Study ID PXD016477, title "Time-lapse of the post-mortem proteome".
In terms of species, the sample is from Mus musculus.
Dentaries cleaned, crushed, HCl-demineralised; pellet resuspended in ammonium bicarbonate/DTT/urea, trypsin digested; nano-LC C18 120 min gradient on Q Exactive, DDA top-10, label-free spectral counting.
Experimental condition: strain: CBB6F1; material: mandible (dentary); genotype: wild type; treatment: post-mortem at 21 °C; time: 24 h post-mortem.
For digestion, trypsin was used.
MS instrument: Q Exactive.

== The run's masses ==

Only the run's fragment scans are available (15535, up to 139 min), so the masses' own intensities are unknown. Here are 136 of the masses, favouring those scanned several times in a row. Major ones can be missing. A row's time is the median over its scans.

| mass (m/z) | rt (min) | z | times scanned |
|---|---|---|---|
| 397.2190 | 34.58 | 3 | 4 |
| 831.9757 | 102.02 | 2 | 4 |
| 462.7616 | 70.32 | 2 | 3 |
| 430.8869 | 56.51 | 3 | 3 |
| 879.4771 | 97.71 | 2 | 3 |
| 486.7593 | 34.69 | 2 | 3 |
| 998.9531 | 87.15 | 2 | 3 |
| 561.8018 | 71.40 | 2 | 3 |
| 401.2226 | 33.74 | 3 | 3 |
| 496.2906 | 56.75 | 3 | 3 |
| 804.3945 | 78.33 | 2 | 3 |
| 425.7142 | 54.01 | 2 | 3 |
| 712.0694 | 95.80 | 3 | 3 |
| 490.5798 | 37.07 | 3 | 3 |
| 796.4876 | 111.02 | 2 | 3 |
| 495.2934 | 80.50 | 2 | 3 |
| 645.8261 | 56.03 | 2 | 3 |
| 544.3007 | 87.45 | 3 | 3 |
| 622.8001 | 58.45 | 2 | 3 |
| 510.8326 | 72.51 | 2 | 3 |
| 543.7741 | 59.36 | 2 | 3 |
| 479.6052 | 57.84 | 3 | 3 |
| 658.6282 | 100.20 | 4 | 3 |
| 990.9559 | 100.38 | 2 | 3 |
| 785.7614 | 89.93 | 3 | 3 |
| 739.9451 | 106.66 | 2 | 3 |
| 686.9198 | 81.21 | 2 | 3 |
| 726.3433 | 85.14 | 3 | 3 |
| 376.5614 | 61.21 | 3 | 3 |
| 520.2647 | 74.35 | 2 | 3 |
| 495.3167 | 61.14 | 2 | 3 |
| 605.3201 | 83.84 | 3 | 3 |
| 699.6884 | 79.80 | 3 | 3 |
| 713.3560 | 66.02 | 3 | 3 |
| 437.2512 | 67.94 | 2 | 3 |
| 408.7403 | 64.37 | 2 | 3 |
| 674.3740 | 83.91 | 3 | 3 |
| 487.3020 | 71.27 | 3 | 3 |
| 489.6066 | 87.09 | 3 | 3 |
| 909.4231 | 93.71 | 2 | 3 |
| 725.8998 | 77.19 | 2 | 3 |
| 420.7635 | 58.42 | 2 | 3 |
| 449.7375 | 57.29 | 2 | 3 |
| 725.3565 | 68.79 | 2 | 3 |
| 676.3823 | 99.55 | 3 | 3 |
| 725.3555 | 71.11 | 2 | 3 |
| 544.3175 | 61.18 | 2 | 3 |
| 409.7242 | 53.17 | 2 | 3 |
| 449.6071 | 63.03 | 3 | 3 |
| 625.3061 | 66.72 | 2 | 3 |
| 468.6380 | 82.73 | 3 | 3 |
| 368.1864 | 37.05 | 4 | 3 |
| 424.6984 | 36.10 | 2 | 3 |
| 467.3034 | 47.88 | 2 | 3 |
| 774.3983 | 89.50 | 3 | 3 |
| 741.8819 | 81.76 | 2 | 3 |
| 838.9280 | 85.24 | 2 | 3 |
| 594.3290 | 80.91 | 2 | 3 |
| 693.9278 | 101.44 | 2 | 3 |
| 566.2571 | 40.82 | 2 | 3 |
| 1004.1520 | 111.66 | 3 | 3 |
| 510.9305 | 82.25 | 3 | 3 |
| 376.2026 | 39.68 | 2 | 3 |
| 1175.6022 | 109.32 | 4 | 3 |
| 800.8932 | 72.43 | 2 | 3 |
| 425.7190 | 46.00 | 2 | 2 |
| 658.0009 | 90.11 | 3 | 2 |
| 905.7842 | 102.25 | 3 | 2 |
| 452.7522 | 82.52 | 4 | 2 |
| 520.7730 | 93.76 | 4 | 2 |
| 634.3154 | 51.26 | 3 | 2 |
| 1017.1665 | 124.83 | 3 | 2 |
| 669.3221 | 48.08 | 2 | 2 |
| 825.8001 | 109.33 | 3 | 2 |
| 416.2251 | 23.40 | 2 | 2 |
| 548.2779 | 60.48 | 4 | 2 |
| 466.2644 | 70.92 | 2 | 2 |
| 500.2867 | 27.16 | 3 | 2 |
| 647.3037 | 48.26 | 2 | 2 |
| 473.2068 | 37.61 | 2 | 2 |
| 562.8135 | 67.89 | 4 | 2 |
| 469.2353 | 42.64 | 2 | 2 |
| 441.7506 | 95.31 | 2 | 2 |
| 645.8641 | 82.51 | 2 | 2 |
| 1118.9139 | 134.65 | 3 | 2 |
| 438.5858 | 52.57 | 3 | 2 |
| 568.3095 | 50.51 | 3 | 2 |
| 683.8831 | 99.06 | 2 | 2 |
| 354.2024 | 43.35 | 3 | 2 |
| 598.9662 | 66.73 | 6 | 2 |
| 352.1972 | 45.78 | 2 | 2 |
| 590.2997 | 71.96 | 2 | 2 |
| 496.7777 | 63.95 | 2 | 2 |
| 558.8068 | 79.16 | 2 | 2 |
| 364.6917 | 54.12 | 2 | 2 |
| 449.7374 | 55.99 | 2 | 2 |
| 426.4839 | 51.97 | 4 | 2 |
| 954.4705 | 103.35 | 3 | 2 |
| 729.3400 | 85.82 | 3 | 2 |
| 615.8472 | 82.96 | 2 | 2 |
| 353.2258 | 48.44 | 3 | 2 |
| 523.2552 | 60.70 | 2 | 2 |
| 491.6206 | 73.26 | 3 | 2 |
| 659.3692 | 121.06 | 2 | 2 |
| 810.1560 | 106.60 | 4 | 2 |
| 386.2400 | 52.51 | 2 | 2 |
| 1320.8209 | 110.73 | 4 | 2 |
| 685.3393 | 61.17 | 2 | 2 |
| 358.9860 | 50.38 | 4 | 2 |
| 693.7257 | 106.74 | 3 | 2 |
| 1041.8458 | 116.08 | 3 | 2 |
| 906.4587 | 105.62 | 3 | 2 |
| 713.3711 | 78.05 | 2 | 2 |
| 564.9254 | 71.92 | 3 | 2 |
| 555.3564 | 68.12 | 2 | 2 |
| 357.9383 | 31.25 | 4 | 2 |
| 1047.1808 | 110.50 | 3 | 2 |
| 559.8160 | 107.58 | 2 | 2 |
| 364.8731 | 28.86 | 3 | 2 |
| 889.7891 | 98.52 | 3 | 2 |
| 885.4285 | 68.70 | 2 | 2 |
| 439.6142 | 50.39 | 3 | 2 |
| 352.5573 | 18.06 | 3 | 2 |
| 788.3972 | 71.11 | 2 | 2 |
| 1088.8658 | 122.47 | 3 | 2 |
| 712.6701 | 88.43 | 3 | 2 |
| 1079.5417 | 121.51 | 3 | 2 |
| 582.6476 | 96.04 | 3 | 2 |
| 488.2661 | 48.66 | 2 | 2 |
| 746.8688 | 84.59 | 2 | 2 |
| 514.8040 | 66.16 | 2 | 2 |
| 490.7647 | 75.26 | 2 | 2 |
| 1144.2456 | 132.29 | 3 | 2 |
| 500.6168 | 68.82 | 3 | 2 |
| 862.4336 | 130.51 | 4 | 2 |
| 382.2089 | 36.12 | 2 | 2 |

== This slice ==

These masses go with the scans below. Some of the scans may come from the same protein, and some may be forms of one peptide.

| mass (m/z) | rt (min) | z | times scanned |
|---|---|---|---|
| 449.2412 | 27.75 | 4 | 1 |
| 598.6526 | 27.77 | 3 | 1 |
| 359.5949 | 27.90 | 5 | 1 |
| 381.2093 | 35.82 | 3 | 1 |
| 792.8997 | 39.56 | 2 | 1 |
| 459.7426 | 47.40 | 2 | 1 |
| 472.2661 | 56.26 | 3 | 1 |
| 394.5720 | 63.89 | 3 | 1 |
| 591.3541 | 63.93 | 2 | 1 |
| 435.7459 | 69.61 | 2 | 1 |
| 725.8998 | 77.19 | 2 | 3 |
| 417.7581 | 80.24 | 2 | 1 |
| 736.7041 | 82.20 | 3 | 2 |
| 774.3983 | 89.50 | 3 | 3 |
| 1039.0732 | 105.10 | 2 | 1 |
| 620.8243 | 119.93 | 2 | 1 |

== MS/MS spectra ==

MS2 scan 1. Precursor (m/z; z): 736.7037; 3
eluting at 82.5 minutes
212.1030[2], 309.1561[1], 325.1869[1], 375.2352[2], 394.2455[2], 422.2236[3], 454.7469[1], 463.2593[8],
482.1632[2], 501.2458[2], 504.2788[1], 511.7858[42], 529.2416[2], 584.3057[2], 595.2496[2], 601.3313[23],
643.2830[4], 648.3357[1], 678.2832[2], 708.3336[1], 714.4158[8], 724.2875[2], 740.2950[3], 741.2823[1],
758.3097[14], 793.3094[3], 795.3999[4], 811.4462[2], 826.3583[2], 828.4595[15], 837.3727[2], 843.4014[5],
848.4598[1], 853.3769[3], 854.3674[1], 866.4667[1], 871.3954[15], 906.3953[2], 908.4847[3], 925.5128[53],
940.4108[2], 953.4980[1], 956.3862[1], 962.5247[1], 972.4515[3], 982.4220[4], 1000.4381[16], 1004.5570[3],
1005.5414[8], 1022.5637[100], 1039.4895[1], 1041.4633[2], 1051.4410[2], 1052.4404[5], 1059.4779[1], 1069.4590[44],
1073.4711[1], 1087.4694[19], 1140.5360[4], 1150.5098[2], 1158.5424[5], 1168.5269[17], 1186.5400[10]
Peak identities: [(1022.5637, "y(9)"), (925.5128, "y(8)"), (1069.4590, "b(9)-H2O"), (511.7858, "y(9)^2+"), (601.3313, "y(5)"), (1087.4694, "b(9)"), (1168.5269, "b(10)-H2O"), (1000.4381, "b(8)"), (871.3954, "b(7)"), (828.4595, "y(7)"), (758.3097, "b(6)"), (1186.5400, "b(10)"), (714.4158, "y(6)"), (1005.5414, "y(9)-NH3"), (463.2593, "y(8)^2+"), (843.4014, "a(7)"), (1158.5424, "a(10)"), (982.4220, "b(8)-H2O"), (643.2830, "b(5)"), (853.3769, "b(7)-H2O"), (908.4847, "y(8)-NH3"), (740.2950, "b(6)-H2O"), (1004.5570, "y(9)-H2O"), (529.2416, "b(4)"), (584.3057, "y(5)-NH3"), (375.2352, "y(3)"), (501.2458, "a(4)"), (482.1632, "int(DHND)"), (212.1030, "int(PN)"), (648.3357, "int(PPNLPE)"), (1059.4779, "a(9)"), (454.7469, "y(8)-NH3^2+"), (325.1869, "int(PNL)"), (854.3674, "b(7)-NH3"), (309.1561, "int(PPN)"), (504.2788, "y(4)"), (741.2823, "b(6)-NH3")]
Proposed peptide: YLDHNDLESVPPNLPESLR, high, 99%
From: Mimecan (Ogn, Q62000)

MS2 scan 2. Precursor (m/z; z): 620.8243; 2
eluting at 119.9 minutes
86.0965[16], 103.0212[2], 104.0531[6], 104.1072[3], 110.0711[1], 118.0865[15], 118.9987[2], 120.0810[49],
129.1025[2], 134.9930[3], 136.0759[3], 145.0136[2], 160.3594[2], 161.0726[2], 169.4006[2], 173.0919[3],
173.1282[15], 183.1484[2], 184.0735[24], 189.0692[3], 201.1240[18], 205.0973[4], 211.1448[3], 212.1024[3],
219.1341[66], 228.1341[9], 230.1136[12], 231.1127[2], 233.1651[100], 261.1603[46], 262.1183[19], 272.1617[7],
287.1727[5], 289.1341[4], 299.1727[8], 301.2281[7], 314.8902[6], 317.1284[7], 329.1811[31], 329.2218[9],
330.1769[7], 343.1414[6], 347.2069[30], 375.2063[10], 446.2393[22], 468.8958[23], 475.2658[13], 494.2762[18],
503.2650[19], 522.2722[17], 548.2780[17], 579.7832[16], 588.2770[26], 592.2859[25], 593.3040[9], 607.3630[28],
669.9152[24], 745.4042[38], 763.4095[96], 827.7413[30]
Peak identities: [(233.1651, "a(2)"), (763.4095, "b(8)"), (219.1341, "y(2)"), (120.0810, "immonium F"), (261.1603, "b(2)"), (745.4042, "b(8)-H2O"), (329.1811, "y(4)-H2O"), (588.2770, "y(7)-H2O"), (262.1183, "int(FGG)"), (494.2762, "a(5)"), (201.1240, "y(2)-H2O"), (522.2722, "b(5)"), (86.0965, "immonium L/I"), (118.0865, "y(1)"), (230.1136, "int(GAT)"), (375.2063, "int(LFGG)"), (228.1341, "int(GGL)"), (299.1727, "int(GGLA)"), (317.1284, "int(AGMG)"), (272.1617, "y(3)-H2O"), (104.0531, "immonium M"), (205.0973, "int(FG)"), (173.0919, "int(AT)"), (212.1024, "int(GAT-H2O)"), (189.0692, "int(GM)")]
Proposed peptide: FLFGGLAGMGATV, medium, 65%; alternatively another sequence or form, very low, 35%
From: Mitochondrial 2-oxoglutarate/malate carrier protein (Slc25a11, Q9CR62), if the peptide is right

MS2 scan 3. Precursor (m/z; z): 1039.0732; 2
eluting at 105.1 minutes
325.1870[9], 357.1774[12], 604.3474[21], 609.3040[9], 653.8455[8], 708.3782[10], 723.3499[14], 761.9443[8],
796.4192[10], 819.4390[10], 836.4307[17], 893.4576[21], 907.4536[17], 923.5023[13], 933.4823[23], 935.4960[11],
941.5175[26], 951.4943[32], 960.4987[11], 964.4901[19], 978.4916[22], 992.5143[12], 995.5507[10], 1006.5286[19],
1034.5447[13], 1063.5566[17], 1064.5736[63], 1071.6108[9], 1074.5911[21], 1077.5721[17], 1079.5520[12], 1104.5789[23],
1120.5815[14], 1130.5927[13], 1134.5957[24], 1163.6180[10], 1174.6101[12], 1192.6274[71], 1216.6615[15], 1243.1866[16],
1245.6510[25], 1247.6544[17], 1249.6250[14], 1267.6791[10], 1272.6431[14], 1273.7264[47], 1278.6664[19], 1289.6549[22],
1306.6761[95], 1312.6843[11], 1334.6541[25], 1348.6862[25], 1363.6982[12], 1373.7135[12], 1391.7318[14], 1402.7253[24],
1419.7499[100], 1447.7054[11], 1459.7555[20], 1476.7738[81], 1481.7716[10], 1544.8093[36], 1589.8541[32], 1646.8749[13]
Peak identities: [(1419.7499, "b(13)"), (1306.6761, "b(12)"), (1476.7738, "b(14)"), (1192.6274, "b(11)"), (1064.5736, "b(10)"), (951.4943, "b(9)"), (1589.8541, "b(15)"), (1402.7253, "b(13)-NH3"), (933.4823, "b(9)-H2O"), (1289.6549, "b(12)-NH3"), (1459.7555, "b(14)-NH3"), (1646.8749, "b(16)"), (923.5023, "y(18)-NH3^2+"), (357.1774, "int(LGGE)"), (1174.6101, "b(11)-H2O"), (796.4192, "b(8)-H2O"), (995.5507, "y(10)-H2O"), (325.1870, "b(3)-H2O"), (653.8455, "b(12)^2+")]
Proposed peptide: LTQAAVETHLQNLGLGGELL, medium, 80%; alternatively another sequence or form, very low, 20%
From: Atypical kinase COQ8A, mitochondrial (Coq8a, Q60936), if the peptide is right

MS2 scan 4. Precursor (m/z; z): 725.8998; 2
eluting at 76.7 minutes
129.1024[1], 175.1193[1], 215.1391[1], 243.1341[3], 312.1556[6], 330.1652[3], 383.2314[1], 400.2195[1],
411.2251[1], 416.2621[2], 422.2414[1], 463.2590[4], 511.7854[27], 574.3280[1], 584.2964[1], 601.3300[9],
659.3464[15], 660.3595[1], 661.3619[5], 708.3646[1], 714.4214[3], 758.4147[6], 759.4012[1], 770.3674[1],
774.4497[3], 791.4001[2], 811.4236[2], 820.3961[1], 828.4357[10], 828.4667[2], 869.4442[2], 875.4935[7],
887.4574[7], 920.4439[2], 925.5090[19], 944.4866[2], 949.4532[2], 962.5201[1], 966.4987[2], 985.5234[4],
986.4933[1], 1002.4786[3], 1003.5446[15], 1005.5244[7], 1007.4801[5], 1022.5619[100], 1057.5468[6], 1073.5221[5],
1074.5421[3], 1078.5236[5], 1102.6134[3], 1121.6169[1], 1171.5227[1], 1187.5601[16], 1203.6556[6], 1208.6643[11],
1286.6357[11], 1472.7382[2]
Compared with scan 1, this peptide measures about 757.30 Da lighter. The peaks in common include that scan's y(5), y(6), y(8), y(8)^2+, y(9) and y(9)^2+. Shifted by that mass: that scan's b(8) to 243.1341 (b(2) here), b(9) to 330.1652 (b(3) here).
Peak identities: [(1022.5619, "y(9)"), (511.7854, "y(9)^2+"), (925.5090, "y(8)"), (1208.6643, "y(11)"), (601.3300, "y(5)"), (312.1556, "b(3)-H2O"), (463.2590, "y(8)^2+"), (714.4214, "y(6)"), (330.1652, "b(3)"), (243.1341, "b(2)"), (811.4236, "y(7)-NH3"), (215.1391, "a(2)"), (411.2251, "b(4)-H2O"), (175.1193, "y(1)"), (422.2414, "int(PPNL)")]
Proposed peptide: LESVPPNLPESLR, high, 99%
From: Mimecan (Ogn, Q62000)

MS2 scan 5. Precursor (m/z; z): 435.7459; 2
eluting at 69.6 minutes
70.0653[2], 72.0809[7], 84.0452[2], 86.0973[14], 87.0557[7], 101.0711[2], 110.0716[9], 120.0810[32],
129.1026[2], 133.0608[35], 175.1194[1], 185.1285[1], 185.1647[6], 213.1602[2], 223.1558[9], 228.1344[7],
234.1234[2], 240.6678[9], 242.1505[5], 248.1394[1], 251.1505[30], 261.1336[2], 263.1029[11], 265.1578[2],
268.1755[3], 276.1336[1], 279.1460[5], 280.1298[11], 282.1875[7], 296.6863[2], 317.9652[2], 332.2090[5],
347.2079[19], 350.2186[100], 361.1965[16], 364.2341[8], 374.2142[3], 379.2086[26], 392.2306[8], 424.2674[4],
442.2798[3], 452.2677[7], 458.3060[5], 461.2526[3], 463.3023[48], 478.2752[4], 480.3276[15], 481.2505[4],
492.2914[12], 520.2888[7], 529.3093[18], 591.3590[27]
Peak identities: [(350.2186, "b(3)"), (463.3023, "b(4)"), (133.0608, "y(1)"), (120.0810, "immonium F"), (251.1505, "int(IH)"), (591.3590, "b(5)"), (379.2086, "int(HLQ)"), (86.0973, "immonium L/I"), (492.2914, "int(IHLQ)"), (263.1029, "y(2)-NH3"), (280.1298, "y(2)"), (110.0716, "immonium H"), (223.1558, "int(IH-CO)"), (364.2341, "int(IHL)"), (72.0809, "immonium V"), (87.0557, "immonium N"), (185.1647, "a(2)"), (332.2090, "b(3)-H2O"), (242.1505, "int(LQ)"), (84.0452, "immonium Q-NH3"), (101.0711, "immonium Q"), (213.1602, "b(2)"), (276.1336, "int(QF)"), (248.1394, "int(QF-CO)")]
Proposed peptide: VIHLQFN, fairly high, 95%
From: Mimecan (Ogn, Q62000)

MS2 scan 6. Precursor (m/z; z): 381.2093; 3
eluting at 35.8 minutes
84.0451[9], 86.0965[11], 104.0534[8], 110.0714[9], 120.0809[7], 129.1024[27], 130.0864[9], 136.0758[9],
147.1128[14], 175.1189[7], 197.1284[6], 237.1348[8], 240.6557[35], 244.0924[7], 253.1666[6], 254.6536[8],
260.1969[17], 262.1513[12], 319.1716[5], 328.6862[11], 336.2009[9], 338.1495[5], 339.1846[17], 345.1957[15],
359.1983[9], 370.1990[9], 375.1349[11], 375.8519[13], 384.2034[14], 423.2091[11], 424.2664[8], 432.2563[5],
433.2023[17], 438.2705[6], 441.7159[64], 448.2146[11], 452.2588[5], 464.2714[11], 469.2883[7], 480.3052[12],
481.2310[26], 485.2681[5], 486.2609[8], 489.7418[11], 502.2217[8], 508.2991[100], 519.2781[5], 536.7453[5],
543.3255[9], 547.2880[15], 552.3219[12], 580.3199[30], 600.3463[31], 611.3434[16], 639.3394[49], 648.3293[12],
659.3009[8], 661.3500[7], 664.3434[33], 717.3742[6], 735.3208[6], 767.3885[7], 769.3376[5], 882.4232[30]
Peak identities: [(508.2991, "b(4)"), (441.7159, "b(7)^2+"), (639.3394, "b(5)"), (882.4232, "b(7)"), (129.1024, "y(1)-H2O"), (260.1969, "y(2)"), (433.2023, "b(7)-NH3^2+"), (611.3434, "a(5)"), (384.2034, "b(6)^2+"), (147.1128, "y(1)"), (480.3052, "a(4)"), (375.1349, "int(MQD)"), (489.7418, "b(8)-NH3^2+"), (86.0965, "immonium L/I"), (130.0864, "y(1)-NH3"), (110.0714, "immonium H"), (84.0451, "immonium Q-NH3"), (254.6536, "b(4)^2+"), (486.2609, "y(4)-NH3"), (104.0534, "immonium M"), (244.0924, "int(QD)"), (253.1666, "b(2)-NH3"), (485.2681, "y(4)-H2O")]
Proposed peptide: IRTHMQDLK, high, 98%
From: Septin-7 (Septin7, O55131)

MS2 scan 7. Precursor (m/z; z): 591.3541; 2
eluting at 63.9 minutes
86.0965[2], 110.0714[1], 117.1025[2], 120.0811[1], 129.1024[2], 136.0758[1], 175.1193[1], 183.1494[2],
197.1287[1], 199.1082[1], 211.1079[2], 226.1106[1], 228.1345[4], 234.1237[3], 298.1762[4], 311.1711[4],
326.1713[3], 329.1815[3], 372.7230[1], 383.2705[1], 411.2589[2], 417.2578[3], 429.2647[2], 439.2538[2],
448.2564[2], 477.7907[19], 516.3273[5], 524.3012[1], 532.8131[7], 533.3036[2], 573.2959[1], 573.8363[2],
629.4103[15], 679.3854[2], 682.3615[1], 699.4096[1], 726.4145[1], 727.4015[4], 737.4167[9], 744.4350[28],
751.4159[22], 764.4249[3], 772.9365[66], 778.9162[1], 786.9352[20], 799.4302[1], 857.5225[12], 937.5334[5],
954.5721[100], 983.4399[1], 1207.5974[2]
Peak identities: [(954.5721, "y(8)"), (744.4350, "y(6)"), (477.7907, "y(8)^2+"), (629.4103, "y(5)"), (857.5225, "y(7)"), (532.8131, "y(9)-H2O^2+"), (516.3273, "y(4)"), (228.1345, "b(2)"), (417.2578, "y(3)"), (326.1713, "int(PLD)"), (86.0965, "immonium L/I"), (211.1079, "b(2)-NH3"), (429.2647, "y(7)^2+"), (439.2538, "int(PLDL)"), (533.3036, "y(9)-NH3^2+"), (175.1193, "y(1)"), (372.7230, "y(6)^2+")]
Proposed peptide: VQPLDLVKNR, high, 99%
From: Mitochondrial 2-oxoglutarate/malate carrier protein (Slc25a11, Q9CR62)

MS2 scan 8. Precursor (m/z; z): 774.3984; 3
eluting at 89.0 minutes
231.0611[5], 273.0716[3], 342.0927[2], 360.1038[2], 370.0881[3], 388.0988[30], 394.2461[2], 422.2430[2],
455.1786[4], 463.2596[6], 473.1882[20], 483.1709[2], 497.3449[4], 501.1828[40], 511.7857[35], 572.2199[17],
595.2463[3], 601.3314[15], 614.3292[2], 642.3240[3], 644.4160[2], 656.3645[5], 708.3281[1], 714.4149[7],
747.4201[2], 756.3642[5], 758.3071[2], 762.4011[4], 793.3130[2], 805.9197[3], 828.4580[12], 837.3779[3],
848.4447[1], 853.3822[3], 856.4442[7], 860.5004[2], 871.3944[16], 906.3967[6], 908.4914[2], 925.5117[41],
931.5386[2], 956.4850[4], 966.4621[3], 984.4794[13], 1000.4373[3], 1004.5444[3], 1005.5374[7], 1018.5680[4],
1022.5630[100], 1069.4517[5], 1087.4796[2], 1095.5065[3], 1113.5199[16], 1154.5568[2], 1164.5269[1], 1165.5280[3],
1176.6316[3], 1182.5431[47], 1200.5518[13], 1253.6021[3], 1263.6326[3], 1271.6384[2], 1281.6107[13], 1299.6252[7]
Relative to scan 1, the neutral mass is about 113.08 Da heavier. Recurring here: that scan's y(5), y(6), y(7), y(8), y(8)^2+, y(9) and y(9)^2+. Shifted by that mass: that scan's b(4) to 642.3240 (b(5) here), b(5) to 756.3642 (b(6) here), b(6) to 871.3944 (b(7) here), b(7) to 984.4794 (b(8) here), b(8) to 1113.5199 (b(9) here).
Peak identities: [(1022.5630, "y(9)"), (1182.5431, "b(10)-H2O"), (925.5117, "y(8)"), (511.7857, "y(9)^2+"), (1113.5199, "b(9)"), (871.3944, "b(7)"), (601.3314, "y(5)"), (1200.5518, "b(10)"), (1281.6107, "b(11)-H2O"), (984.4794, "b(8)"), (828.4580, "y(7)"), (1299.6252, "b(11)"), (1005.5374, "y(9)-NH3"), (714.4149, "y(6)"), (463.2596, "y(8)^2+"), (756.3642, "b(6)"), (956.4850, "a(8)"), (1095.5065, "b(9)-H2O"), (642.3240, "b(5)"), (853.3822, "b(7)-H2O"), (1004.5444, "y(9)-H2O"), (908.4914, "y(8)-NH3"), (614.3292, "a(5)"), (422.2430, "int(PPNL)")]
Proposed peptide: LYLDHNDLESVPPNLPESLR, high, 99%
From: Mimecan (Ogn, Q62000)

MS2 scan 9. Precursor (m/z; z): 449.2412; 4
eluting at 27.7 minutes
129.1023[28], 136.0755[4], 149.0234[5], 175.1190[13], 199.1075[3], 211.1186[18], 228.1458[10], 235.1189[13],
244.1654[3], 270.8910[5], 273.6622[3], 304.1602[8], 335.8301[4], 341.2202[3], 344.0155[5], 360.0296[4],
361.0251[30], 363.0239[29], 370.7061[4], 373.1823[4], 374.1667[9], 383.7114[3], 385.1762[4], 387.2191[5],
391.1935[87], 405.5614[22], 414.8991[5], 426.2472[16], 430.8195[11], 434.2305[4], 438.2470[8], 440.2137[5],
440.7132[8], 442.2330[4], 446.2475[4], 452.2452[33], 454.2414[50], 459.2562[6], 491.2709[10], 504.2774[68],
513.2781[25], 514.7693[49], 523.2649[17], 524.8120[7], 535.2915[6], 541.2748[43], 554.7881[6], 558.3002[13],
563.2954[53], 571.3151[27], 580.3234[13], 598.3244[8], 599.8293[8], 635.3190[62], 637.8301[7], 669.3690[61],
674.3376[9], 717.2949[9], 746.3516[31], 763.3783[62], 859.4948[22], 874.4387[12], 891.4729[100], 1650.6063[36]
Peak identities: [(891.4729, "y(7)"), (391.1935, "y(3)"), (504.2774, "y(4)"), (635.3190, "y(5)"), (763.3783, "y(6)"), (669.3690, "b(6)"), (563.2954, "y(9)^2+"), (454.2414, "b(4)"), (514.7693, "y(8)^2+"), (541.2748, "b(5)"), (452.2452, "b(8)^2+"), (746.3516, "y(6)-NH3"), (571.3151, "b(10)-H2O^2+"), (513.2781, "a(5)"), (211.1186, "b(2)-NH3"), (523.2649, "b(5)-H2O"), (426.2472, "a(4)"), (235.1189, "int(PH)"), (580.3234, "b(10)^2+"), (175.1190, "y(1)"), (874.4387, "y(7)-NH3"), (491.2709, "int(PHKQ)"), (228.1458, "b(2)"), (374.1667, "y(3)-NH3"), (304.1602, "y(2)"), (554.7881, "y(9)-NH3^2+"), (387.2191, "b(10)^3+"), (442.2330, "int(PESK)"), (373.1823, "y(3)-H2O"), (383.7114, "b(7)^2+")]
Proposed peptide: ARPESKPHKQMLSER, high, 99%
From: Atypical kinase COQ8A, mitochondrial (Coq8a, Q60936)

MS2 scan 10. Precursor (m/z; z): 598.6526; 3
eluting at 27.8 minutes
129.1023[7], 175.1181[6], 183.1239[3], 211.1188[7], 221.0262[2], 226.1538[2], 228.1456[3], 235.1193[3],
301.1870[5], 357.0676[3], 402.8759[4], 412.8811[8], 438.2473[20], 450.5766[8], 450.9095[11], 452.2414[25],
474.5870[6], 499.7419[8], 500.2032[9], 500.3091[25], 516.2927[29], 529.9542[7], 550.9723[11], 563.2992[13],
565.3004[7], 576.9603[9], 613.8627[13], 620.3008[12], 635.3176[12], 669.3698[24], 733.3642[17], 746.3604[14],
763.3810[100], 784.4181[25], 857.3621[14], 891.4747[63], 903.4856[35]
Same neutral mass as scan 9, in a different charge state and at about the same time. Shared peaks include scan 9's b(2), b(6), b(8)^2+, y(1), y(5), y(6), y(7) and y(9)^2+.
Peak identities: [(763.3810, "y(6)"), (891.4747, "y(7)"), (903.4856, "b(8)"), (516.2927, "b(9)^2+"), (452.2414, "b(8)^2+"), (669.3698, "b(6)"), (746.3604, "y(6)-NH3"), (563.2992, "y(9)^2+"), (635.3176, "y(5)"), (211.1188, "b(2)-NH3"), (175.1181, "y(1)"), (235.1193, "int(PH)"), (228.1456, "b(2)"), (226.1538, "int(KP)")]
Proposed peptide: ARPESKPHKQMLSER, fairly high, 90%
From: Atypical kinase COQ8A, mitochondrial (Coq8a, Q60936)

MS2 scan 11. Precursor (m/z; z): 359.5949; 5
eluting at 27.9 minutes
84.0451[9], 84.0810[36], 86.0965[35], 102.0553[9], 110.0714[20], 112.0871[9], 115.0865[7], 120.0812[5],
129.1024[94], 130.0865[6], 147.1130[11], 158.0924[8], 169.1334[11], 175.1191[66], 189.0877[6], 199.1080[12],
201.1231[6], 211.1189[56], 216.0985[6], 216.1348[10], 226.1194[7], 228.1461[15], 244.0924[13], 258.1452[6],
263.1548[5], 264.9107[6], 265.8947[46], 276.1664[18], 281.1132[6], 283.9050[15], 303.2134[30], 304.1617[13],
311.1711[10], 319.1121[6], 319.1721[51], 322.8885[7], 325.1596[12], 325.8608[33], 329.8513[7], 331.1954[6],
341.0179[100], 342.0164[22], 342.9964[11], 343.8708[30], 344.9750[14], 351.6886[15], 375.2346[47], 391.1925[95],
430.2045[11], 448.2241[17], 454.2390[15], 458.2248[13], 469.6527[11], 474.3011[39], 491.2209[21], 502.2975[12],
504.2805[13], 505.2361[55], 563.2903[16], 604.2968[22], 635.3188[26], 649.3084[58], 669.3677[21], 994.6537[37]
The same neutral mass as scan 10, at another charge and at about the same time. The peaks in common include scan 10's b(2), b(6), y(1), y(5) and y(9)^2+.
Peak identities: [(391.1925, "y(3)"), (175.1191, "y(1)"), (211.1189, "b(2)-NH3"), (84.0810, "immonium K-NH3"), (86.0965, "immonium L/I"), (635.3188, "y(5)"), (669.3677, "b(6)"), (110.0714, "immonium H"), (563.2903, "y(9)^2+"), (454.2390, "b(4)"), (228.1461, "b(2)"), (304.1617, "y(2)"), (504.2805, "y(4)"), (84.0451, "immonium E-H2O"), (102.0553, "immonium E"), (112.0871, "immonium R-NH3"), (158.0924, "y(1)-NH3")]
Proposed peptide: ARPESKPHKQMLSER, high, 99%
From: Atypical kinase COQ8A, mitochondrial (Coq8a, Q60936)

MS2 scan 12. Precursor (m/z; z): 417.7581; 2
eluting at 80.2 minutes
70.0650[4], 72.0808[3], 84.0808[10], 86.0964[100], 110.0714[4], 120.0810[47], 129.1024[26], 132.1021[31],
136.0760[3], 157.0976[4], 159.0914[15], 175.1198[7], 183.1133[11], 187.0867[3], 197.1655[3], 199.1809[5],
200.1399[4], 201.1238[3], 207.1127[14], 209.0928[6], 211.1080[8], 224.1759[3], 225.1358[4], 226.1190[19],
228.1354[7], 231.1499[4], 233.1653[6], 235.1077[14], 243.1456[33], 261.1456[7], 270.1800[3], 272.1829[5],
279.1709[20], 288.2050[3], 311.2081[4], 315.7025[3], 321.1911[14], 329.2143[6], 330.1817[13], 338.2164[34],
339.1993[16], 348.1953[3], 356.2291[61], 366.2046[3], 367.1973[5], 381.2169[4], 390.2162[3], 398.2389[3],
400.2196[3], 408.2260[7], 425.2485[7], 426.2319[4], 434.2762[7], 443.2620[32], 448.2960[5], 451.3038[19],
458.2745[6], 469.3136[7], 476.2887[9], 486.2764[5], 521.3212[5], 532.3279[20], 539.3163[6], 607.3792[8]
Peak identities: [(86.0964, "immonium L/I"), (356.2291, "b(3)"), (120.0810, "immonium F"), (338.2164, "b(3)-H2O"), (243.1456, "int(NK)"), (443.2620, "int(NKLS)"), (132.1021, "y(1)"), (279.1709, "y(2)"), (451.3038, "b(4)-H2O"), (339.1993, "b(3)-NH3"), (207.1127, "int(SF-CO)"), (235.1077, "int(SF)"), (183.1133, "int(LS-H2O)"), (84.0808, "immonium K-NH3"), (476.2887, "int(KLSF)"), (607.3792, "y(5)"), (211.1080, "b(2)-NH3"), (469.3136, "b(4)"), (228.1354, "b(2)"), (539.3163, "b(5)-NH3"), (200.1399, "a(2)"), (348.1953, "y(3)-H2O"), (201.1238, "int(LS)"), (366.2046, "y(3)")]
Proposed peptide: LNKLSFL, fairly high, 85%; alternatively another sequence or form, very low, 15%
From: Mimecan (Ogn, Q62000) (or a close relative)

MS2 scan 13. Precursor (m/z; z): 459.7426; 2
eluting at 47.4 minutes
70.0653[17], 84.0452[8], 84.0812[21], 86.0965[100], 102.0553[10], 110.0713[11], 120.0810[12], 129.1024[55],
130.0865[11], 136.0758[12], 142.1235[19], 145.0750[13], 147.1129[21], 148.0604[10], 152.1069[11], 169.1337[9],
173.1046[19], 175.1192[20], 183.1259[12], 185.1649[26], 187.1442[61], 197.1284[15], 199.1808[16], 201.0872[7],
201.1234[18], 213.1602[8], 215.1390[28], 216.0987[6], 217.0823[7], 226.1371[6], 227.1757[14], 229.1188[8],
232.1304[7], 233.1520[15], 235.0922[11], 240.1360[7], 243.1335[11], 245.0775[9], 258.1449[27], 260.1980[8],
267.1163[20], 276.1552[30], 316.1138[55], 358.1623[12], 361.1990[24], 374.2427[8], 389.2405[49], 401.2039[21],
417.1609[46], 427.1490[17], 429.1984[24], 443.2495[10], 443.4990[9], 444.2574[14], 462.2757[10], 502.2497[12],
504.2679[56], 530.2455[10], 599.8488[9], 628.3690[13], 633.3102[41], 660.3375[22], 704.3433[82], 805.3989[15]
Peak identities: [(86.0965, "immonium L/I"), (704.3433, "y(6)"), (187.1442, "a(2)"), (504.2679, "y(4)"), (129.1024, "y(1)-H2O"), (316.1138, "int(AED)"), (389.2405, "y(3)"), (417.1609, "int(TAED)"), (633.3102, "y(5)"), (276.1552, "y(2)"), (215.1390, "b(2)"), (258.1449, "y(2)-H2O"), (429.1984, "int(AEDI)"), (147.1129, "y(1)"), (84.0812, "immonium K-NH3"), (201.1234, "int(DI-CO)"), (805.3989, "y(7)"), (197.1284, "b(2)-H2O"), (502.2497, "a(5)"), (358.1623, "int(EDI)"), (243.1335, "int(IE)"), (130.0865, "y(1)-NH3"), (530.2455, "b(5)"), (102.0553, "immonium E"), (245.0775, "int(ED)"), (84.0452, "immonium E-H2O"), (229.1188, "int(DI)"), (217.0823, "int(ED-CO)"), (201.0872, "int(AE)")]
Proposed peptide: LTAEDIEK, high, 99%
From: Atypical kinase COQ8A, mitochondrial (Coq8a, Q60936)

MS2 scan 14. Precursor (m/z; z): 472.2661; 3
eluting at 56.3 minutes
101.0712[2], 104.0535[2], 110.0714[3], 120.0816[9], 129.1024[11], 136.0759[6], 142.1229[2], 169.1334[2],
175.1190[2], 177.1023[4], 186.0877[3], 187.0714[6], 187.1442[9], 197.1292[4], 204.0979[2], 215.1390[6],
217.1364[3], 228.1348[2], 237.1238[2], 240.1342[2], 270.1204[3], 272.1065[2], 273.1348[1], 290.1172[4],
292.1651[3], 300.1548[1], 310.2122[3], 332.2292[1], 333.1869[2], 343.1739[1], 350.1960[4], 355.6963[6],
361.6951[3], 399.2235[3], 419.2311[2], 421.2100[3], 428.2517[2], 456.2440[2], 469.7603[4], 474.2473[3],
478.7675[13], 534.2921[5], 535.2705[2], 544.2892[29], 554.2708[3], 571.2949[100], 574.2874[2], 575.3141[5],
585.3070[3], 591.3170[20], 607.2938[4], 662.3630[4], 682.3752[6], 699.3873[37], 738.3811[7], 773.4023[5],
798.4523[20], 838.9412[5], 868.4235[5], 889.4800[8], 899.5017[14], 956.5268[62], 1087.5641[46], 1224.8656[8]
Peak identities: [(571.2949, "y(5)"), (956.5268, "y(9)"), (1087.5641, "y(10)"), (699.3873, "y(6)"), (544.2892, "y(10)^2+"), (798.4523, "y(7)"), (899.5017, "y(8)"), (478.7675, "y(9)^2+"), (187.1442, "a(2)"), (682.3752, "y(6)-NH3"), (215.1390, "b(2)"), (350.1960, "y(6)^2+"), (469.7603, "y(9)-H2O^2+"), (290.1172, "int(MGT)"), (197.1292, "b(2)-H2O"), (186.0877, "int(NA)"), (310.2122, "b(3)-H2O"), (554.2708, "y(5)-NH3"), (474.2473, "y(4)"), (272.1065, "int(MGT-H2O)"), (104.0535, "immonium M"), (175.1190, "y(1)"), (343.1739, "y(3)-NH3")]
Proposed peptide: ITIMGTVKPNANR, high, 99%
From: Galectin-3 (Lgals3, P16110)

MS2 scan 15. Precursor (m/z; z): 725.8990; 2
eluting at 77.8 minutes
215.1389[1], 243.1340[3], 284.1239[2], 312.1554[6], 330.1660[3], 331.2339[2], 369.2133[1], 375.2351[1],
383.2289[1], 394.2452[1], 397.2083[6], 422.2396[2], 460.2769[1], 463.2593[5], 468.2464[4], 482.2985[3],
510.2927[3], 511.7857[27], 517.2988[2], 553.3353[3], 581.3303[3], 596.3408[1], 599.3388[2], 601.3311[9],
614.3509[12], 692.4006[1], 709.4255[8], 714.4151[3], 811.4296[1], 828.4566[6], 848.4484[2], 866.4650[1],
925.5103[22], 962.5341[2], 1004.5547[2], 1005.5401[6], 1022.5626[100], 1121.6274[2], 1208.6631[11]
The same precursor as scan 4. Shared peaks include that scan's b(3), y(5), y(6), y(8), y(8)^2+, y(9), y(9)^2+ and y(11).
Peak identities: [(1022.5626, "y(9)"), (511.7857, "y(9)^2+"), (925.5103, "y(8)"), (1208.6631, "y(11)"), (601.3311, "y(5)"), (828.4566, "y(7)"), (1005.5401, "y(9)-NH3"), (312.1554, "b(3)-H2O"), (463.2593, "y(8)^2+"), (714.4151, "y(6)"), (243.1340, "b(2)"), (330.1660, "b(3)"), (1004.5547, "y(9)-H2O"), (1121.6274, "y(10)"), (422.2396, "int(PPNL)"), (215.1389, "a(2)"), (811.4296, "y(7)-NH3"), (375.2351, "y(3)")]
Proposed peptide: LESVPPNLPESLR, high, 99%
From: Mimecan (Ogn, Q62000)

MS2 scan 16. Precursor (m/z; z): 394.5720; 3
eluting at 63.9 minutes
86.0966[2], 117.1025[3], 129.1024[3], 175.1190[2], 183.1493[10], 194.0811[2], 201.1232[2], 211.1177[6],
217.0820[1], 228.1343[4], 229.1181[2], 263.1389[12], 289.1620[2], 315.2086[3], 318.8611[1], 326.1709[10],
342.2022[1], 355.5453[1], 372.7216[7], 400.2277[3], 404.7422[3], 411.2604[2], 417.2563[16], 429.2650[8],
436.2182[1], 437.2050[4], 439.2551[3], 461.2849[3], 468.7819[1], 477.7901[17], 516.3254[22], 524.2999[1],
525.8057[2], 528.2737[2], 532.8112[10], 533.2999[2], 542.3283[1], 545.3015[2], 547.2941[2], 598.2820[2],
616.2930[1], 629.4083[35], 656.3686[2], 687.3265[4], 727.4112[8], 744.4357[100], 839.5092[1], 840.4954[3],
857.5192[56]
Same neutral mass as scan 7, in a different charge state and at about the same time. Shared peaks include that scan's y(3), y(4), y(5), y(6), y(6)^2+, y(7), y(7)^2+ and y(8)^2+.
Peak identities: [(744.4357, "y(6)"), (857.5192, "y(7)"), (629.4083, "y(5)"), (516.3254, "y(4)"), (477.7901, "y(8)^2+"), (417.2563, "y(3)"), (532.8112, "y(9)-H2O^2+"), (326.1709, "int(PLD)"), (727.4112, "y(6)-NH3"), (429.2650, "y(7)^2+"), (372.7216, "y(6)^2+"), (228.1343, "b(2)"), (840.4954, "y(7)-NH3"), (439.2551, "int(PLDL)"), (400.2277, "y(3)-NH3"), (315.2086, "y(5)^2+"), (86.0966, "immonium L/I"), (175.1190, "y(1)"), (289.1620, "y(2)"), (201.1232, "int(LD-CO)"), (229.1181, "int(LD)"), (839.5092, "y(7)-H2O"), (468.7819, "y(8)-H2O^2+"), (342.2022, "int(LDL)"), (318.8611, "y(8)^3+")]
Proposed peptide: VQPLDLVKNR, high, 99%
From: Mitochondrial 2-oxoglutarate/malate carrier protein (Slc25a11, Q9CR62)

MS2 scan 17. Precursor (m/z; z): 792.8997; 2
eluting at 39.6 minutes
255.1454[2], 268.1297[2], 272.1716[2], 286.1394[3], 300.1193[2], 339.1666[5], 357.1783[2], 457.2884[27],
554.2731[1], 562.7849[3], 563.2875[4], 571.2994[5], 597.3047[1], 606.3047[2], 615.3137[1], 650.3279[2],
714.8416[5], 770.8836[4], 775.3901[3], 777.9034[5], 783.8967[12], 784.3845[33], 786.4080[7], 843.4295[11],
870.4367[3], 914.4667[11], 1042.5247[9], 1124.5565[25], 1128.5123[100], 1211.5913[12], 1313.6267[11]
Peak identities: [(1128.5123, "b(12)"), (784.3845, "p-NH3^2+"), (457.2884, "y(4)"), (1124.5565, "y(11)-NH3"), (1211.5913, "y(12)-NH3"), (783.8967, "p-H2O^2+"), (1313.6267, "b(14)"), (339.1666, "b(4)-H2O"), (571.2994, "y(11)^2+"), (286.1394, "b(3)"), (562.7849, "y(11)-NH3^2+"), (650.3279, "y(13)^2+"), (268.1297, "b(3)-H2O"), (272.1716, "y(2)"), (357.1783, "b(4)"), (255.1454, "y(2)-NH3"), (606.3047, "y(12)-NH3^2+")]
Proposed peptide: (ac)-AATASPGAGRMDGKPR, fairly high, 90%
From: Mitochondrial 2-oxoglutarate/malate carrier protein (Slc25a11, Q9CR62)

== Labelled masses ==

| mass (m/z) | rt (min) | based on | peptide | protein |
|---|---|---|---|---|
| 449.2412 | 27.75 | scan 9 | ARPESKPHKQMLSER | Coq8a |
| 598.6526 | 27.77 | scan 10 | ARPESKPHKQMLSER | Coq8a |
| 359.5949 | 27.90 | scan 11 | ARPESKPHKQMLSER | Coq8a |
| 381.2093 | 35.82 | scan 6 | IRTHMQDLK | Septin7 |
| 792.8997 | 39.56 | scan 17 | (ac)-AATASPGAGRMDGKPR | Slc25a11 |
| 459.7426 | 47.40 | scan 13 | LTAEDIEK | Coq8a |
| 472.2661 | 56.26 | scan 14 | ITIMGTVKPNANR | Lgals3 |
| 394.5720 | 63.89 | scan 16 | VQPLDLVKNR | Slc25a11 |
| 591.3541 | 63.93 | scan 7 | VQPLDLVKNR | Slc25a11 |
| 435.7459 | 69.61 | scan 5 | VIHLQFN | Ogn |
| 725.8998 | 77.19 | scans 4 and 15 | LESVPPNLPESLR | Ogn |
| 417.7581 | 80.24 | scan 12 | LNKLSFL | Ogn (or a close relative) |
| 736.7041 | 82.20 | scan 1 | YLDHNDLESVPPNLPESLR | Ogn |
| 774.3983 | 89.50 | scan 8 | LYLDHNDLESVPPNLPESLR | Ogn |
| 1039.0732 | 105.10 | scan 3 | LTQAAVETHLQNLGLGGELL (uncertain) | Coq8a, if the peptide is right |
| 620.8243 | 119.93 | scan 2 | FLFGGLAGMGATV (uncertain) | Slc25a11, if the peptide is right |

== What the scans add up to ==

- Scans 1, 4, 5, 8, 12 and 15: 5 peptides of Mimecan (Ogn, Q62000). These scans cover residues 212-244 of its 298 residues. 1 of the peptides could also come from a close relative.
- Scans 7, 16 and 17: 2 peptides of Mitochondrial 2-oxoglutarate/malate carrier protein (Slc25a11, Q9CR62). These scans cover residues 2-17 and 39-48 of its 314 residues. Scan 2 may belong here too.
- Scans 9, 10, 11 and 13: 2 peptides of Atypical kinase COQ8A, mitochondrial (Coq8a, Q60936). These scans cover residues 170-177 and 183-197 of its 645 residues. Scan 3 may belong here too.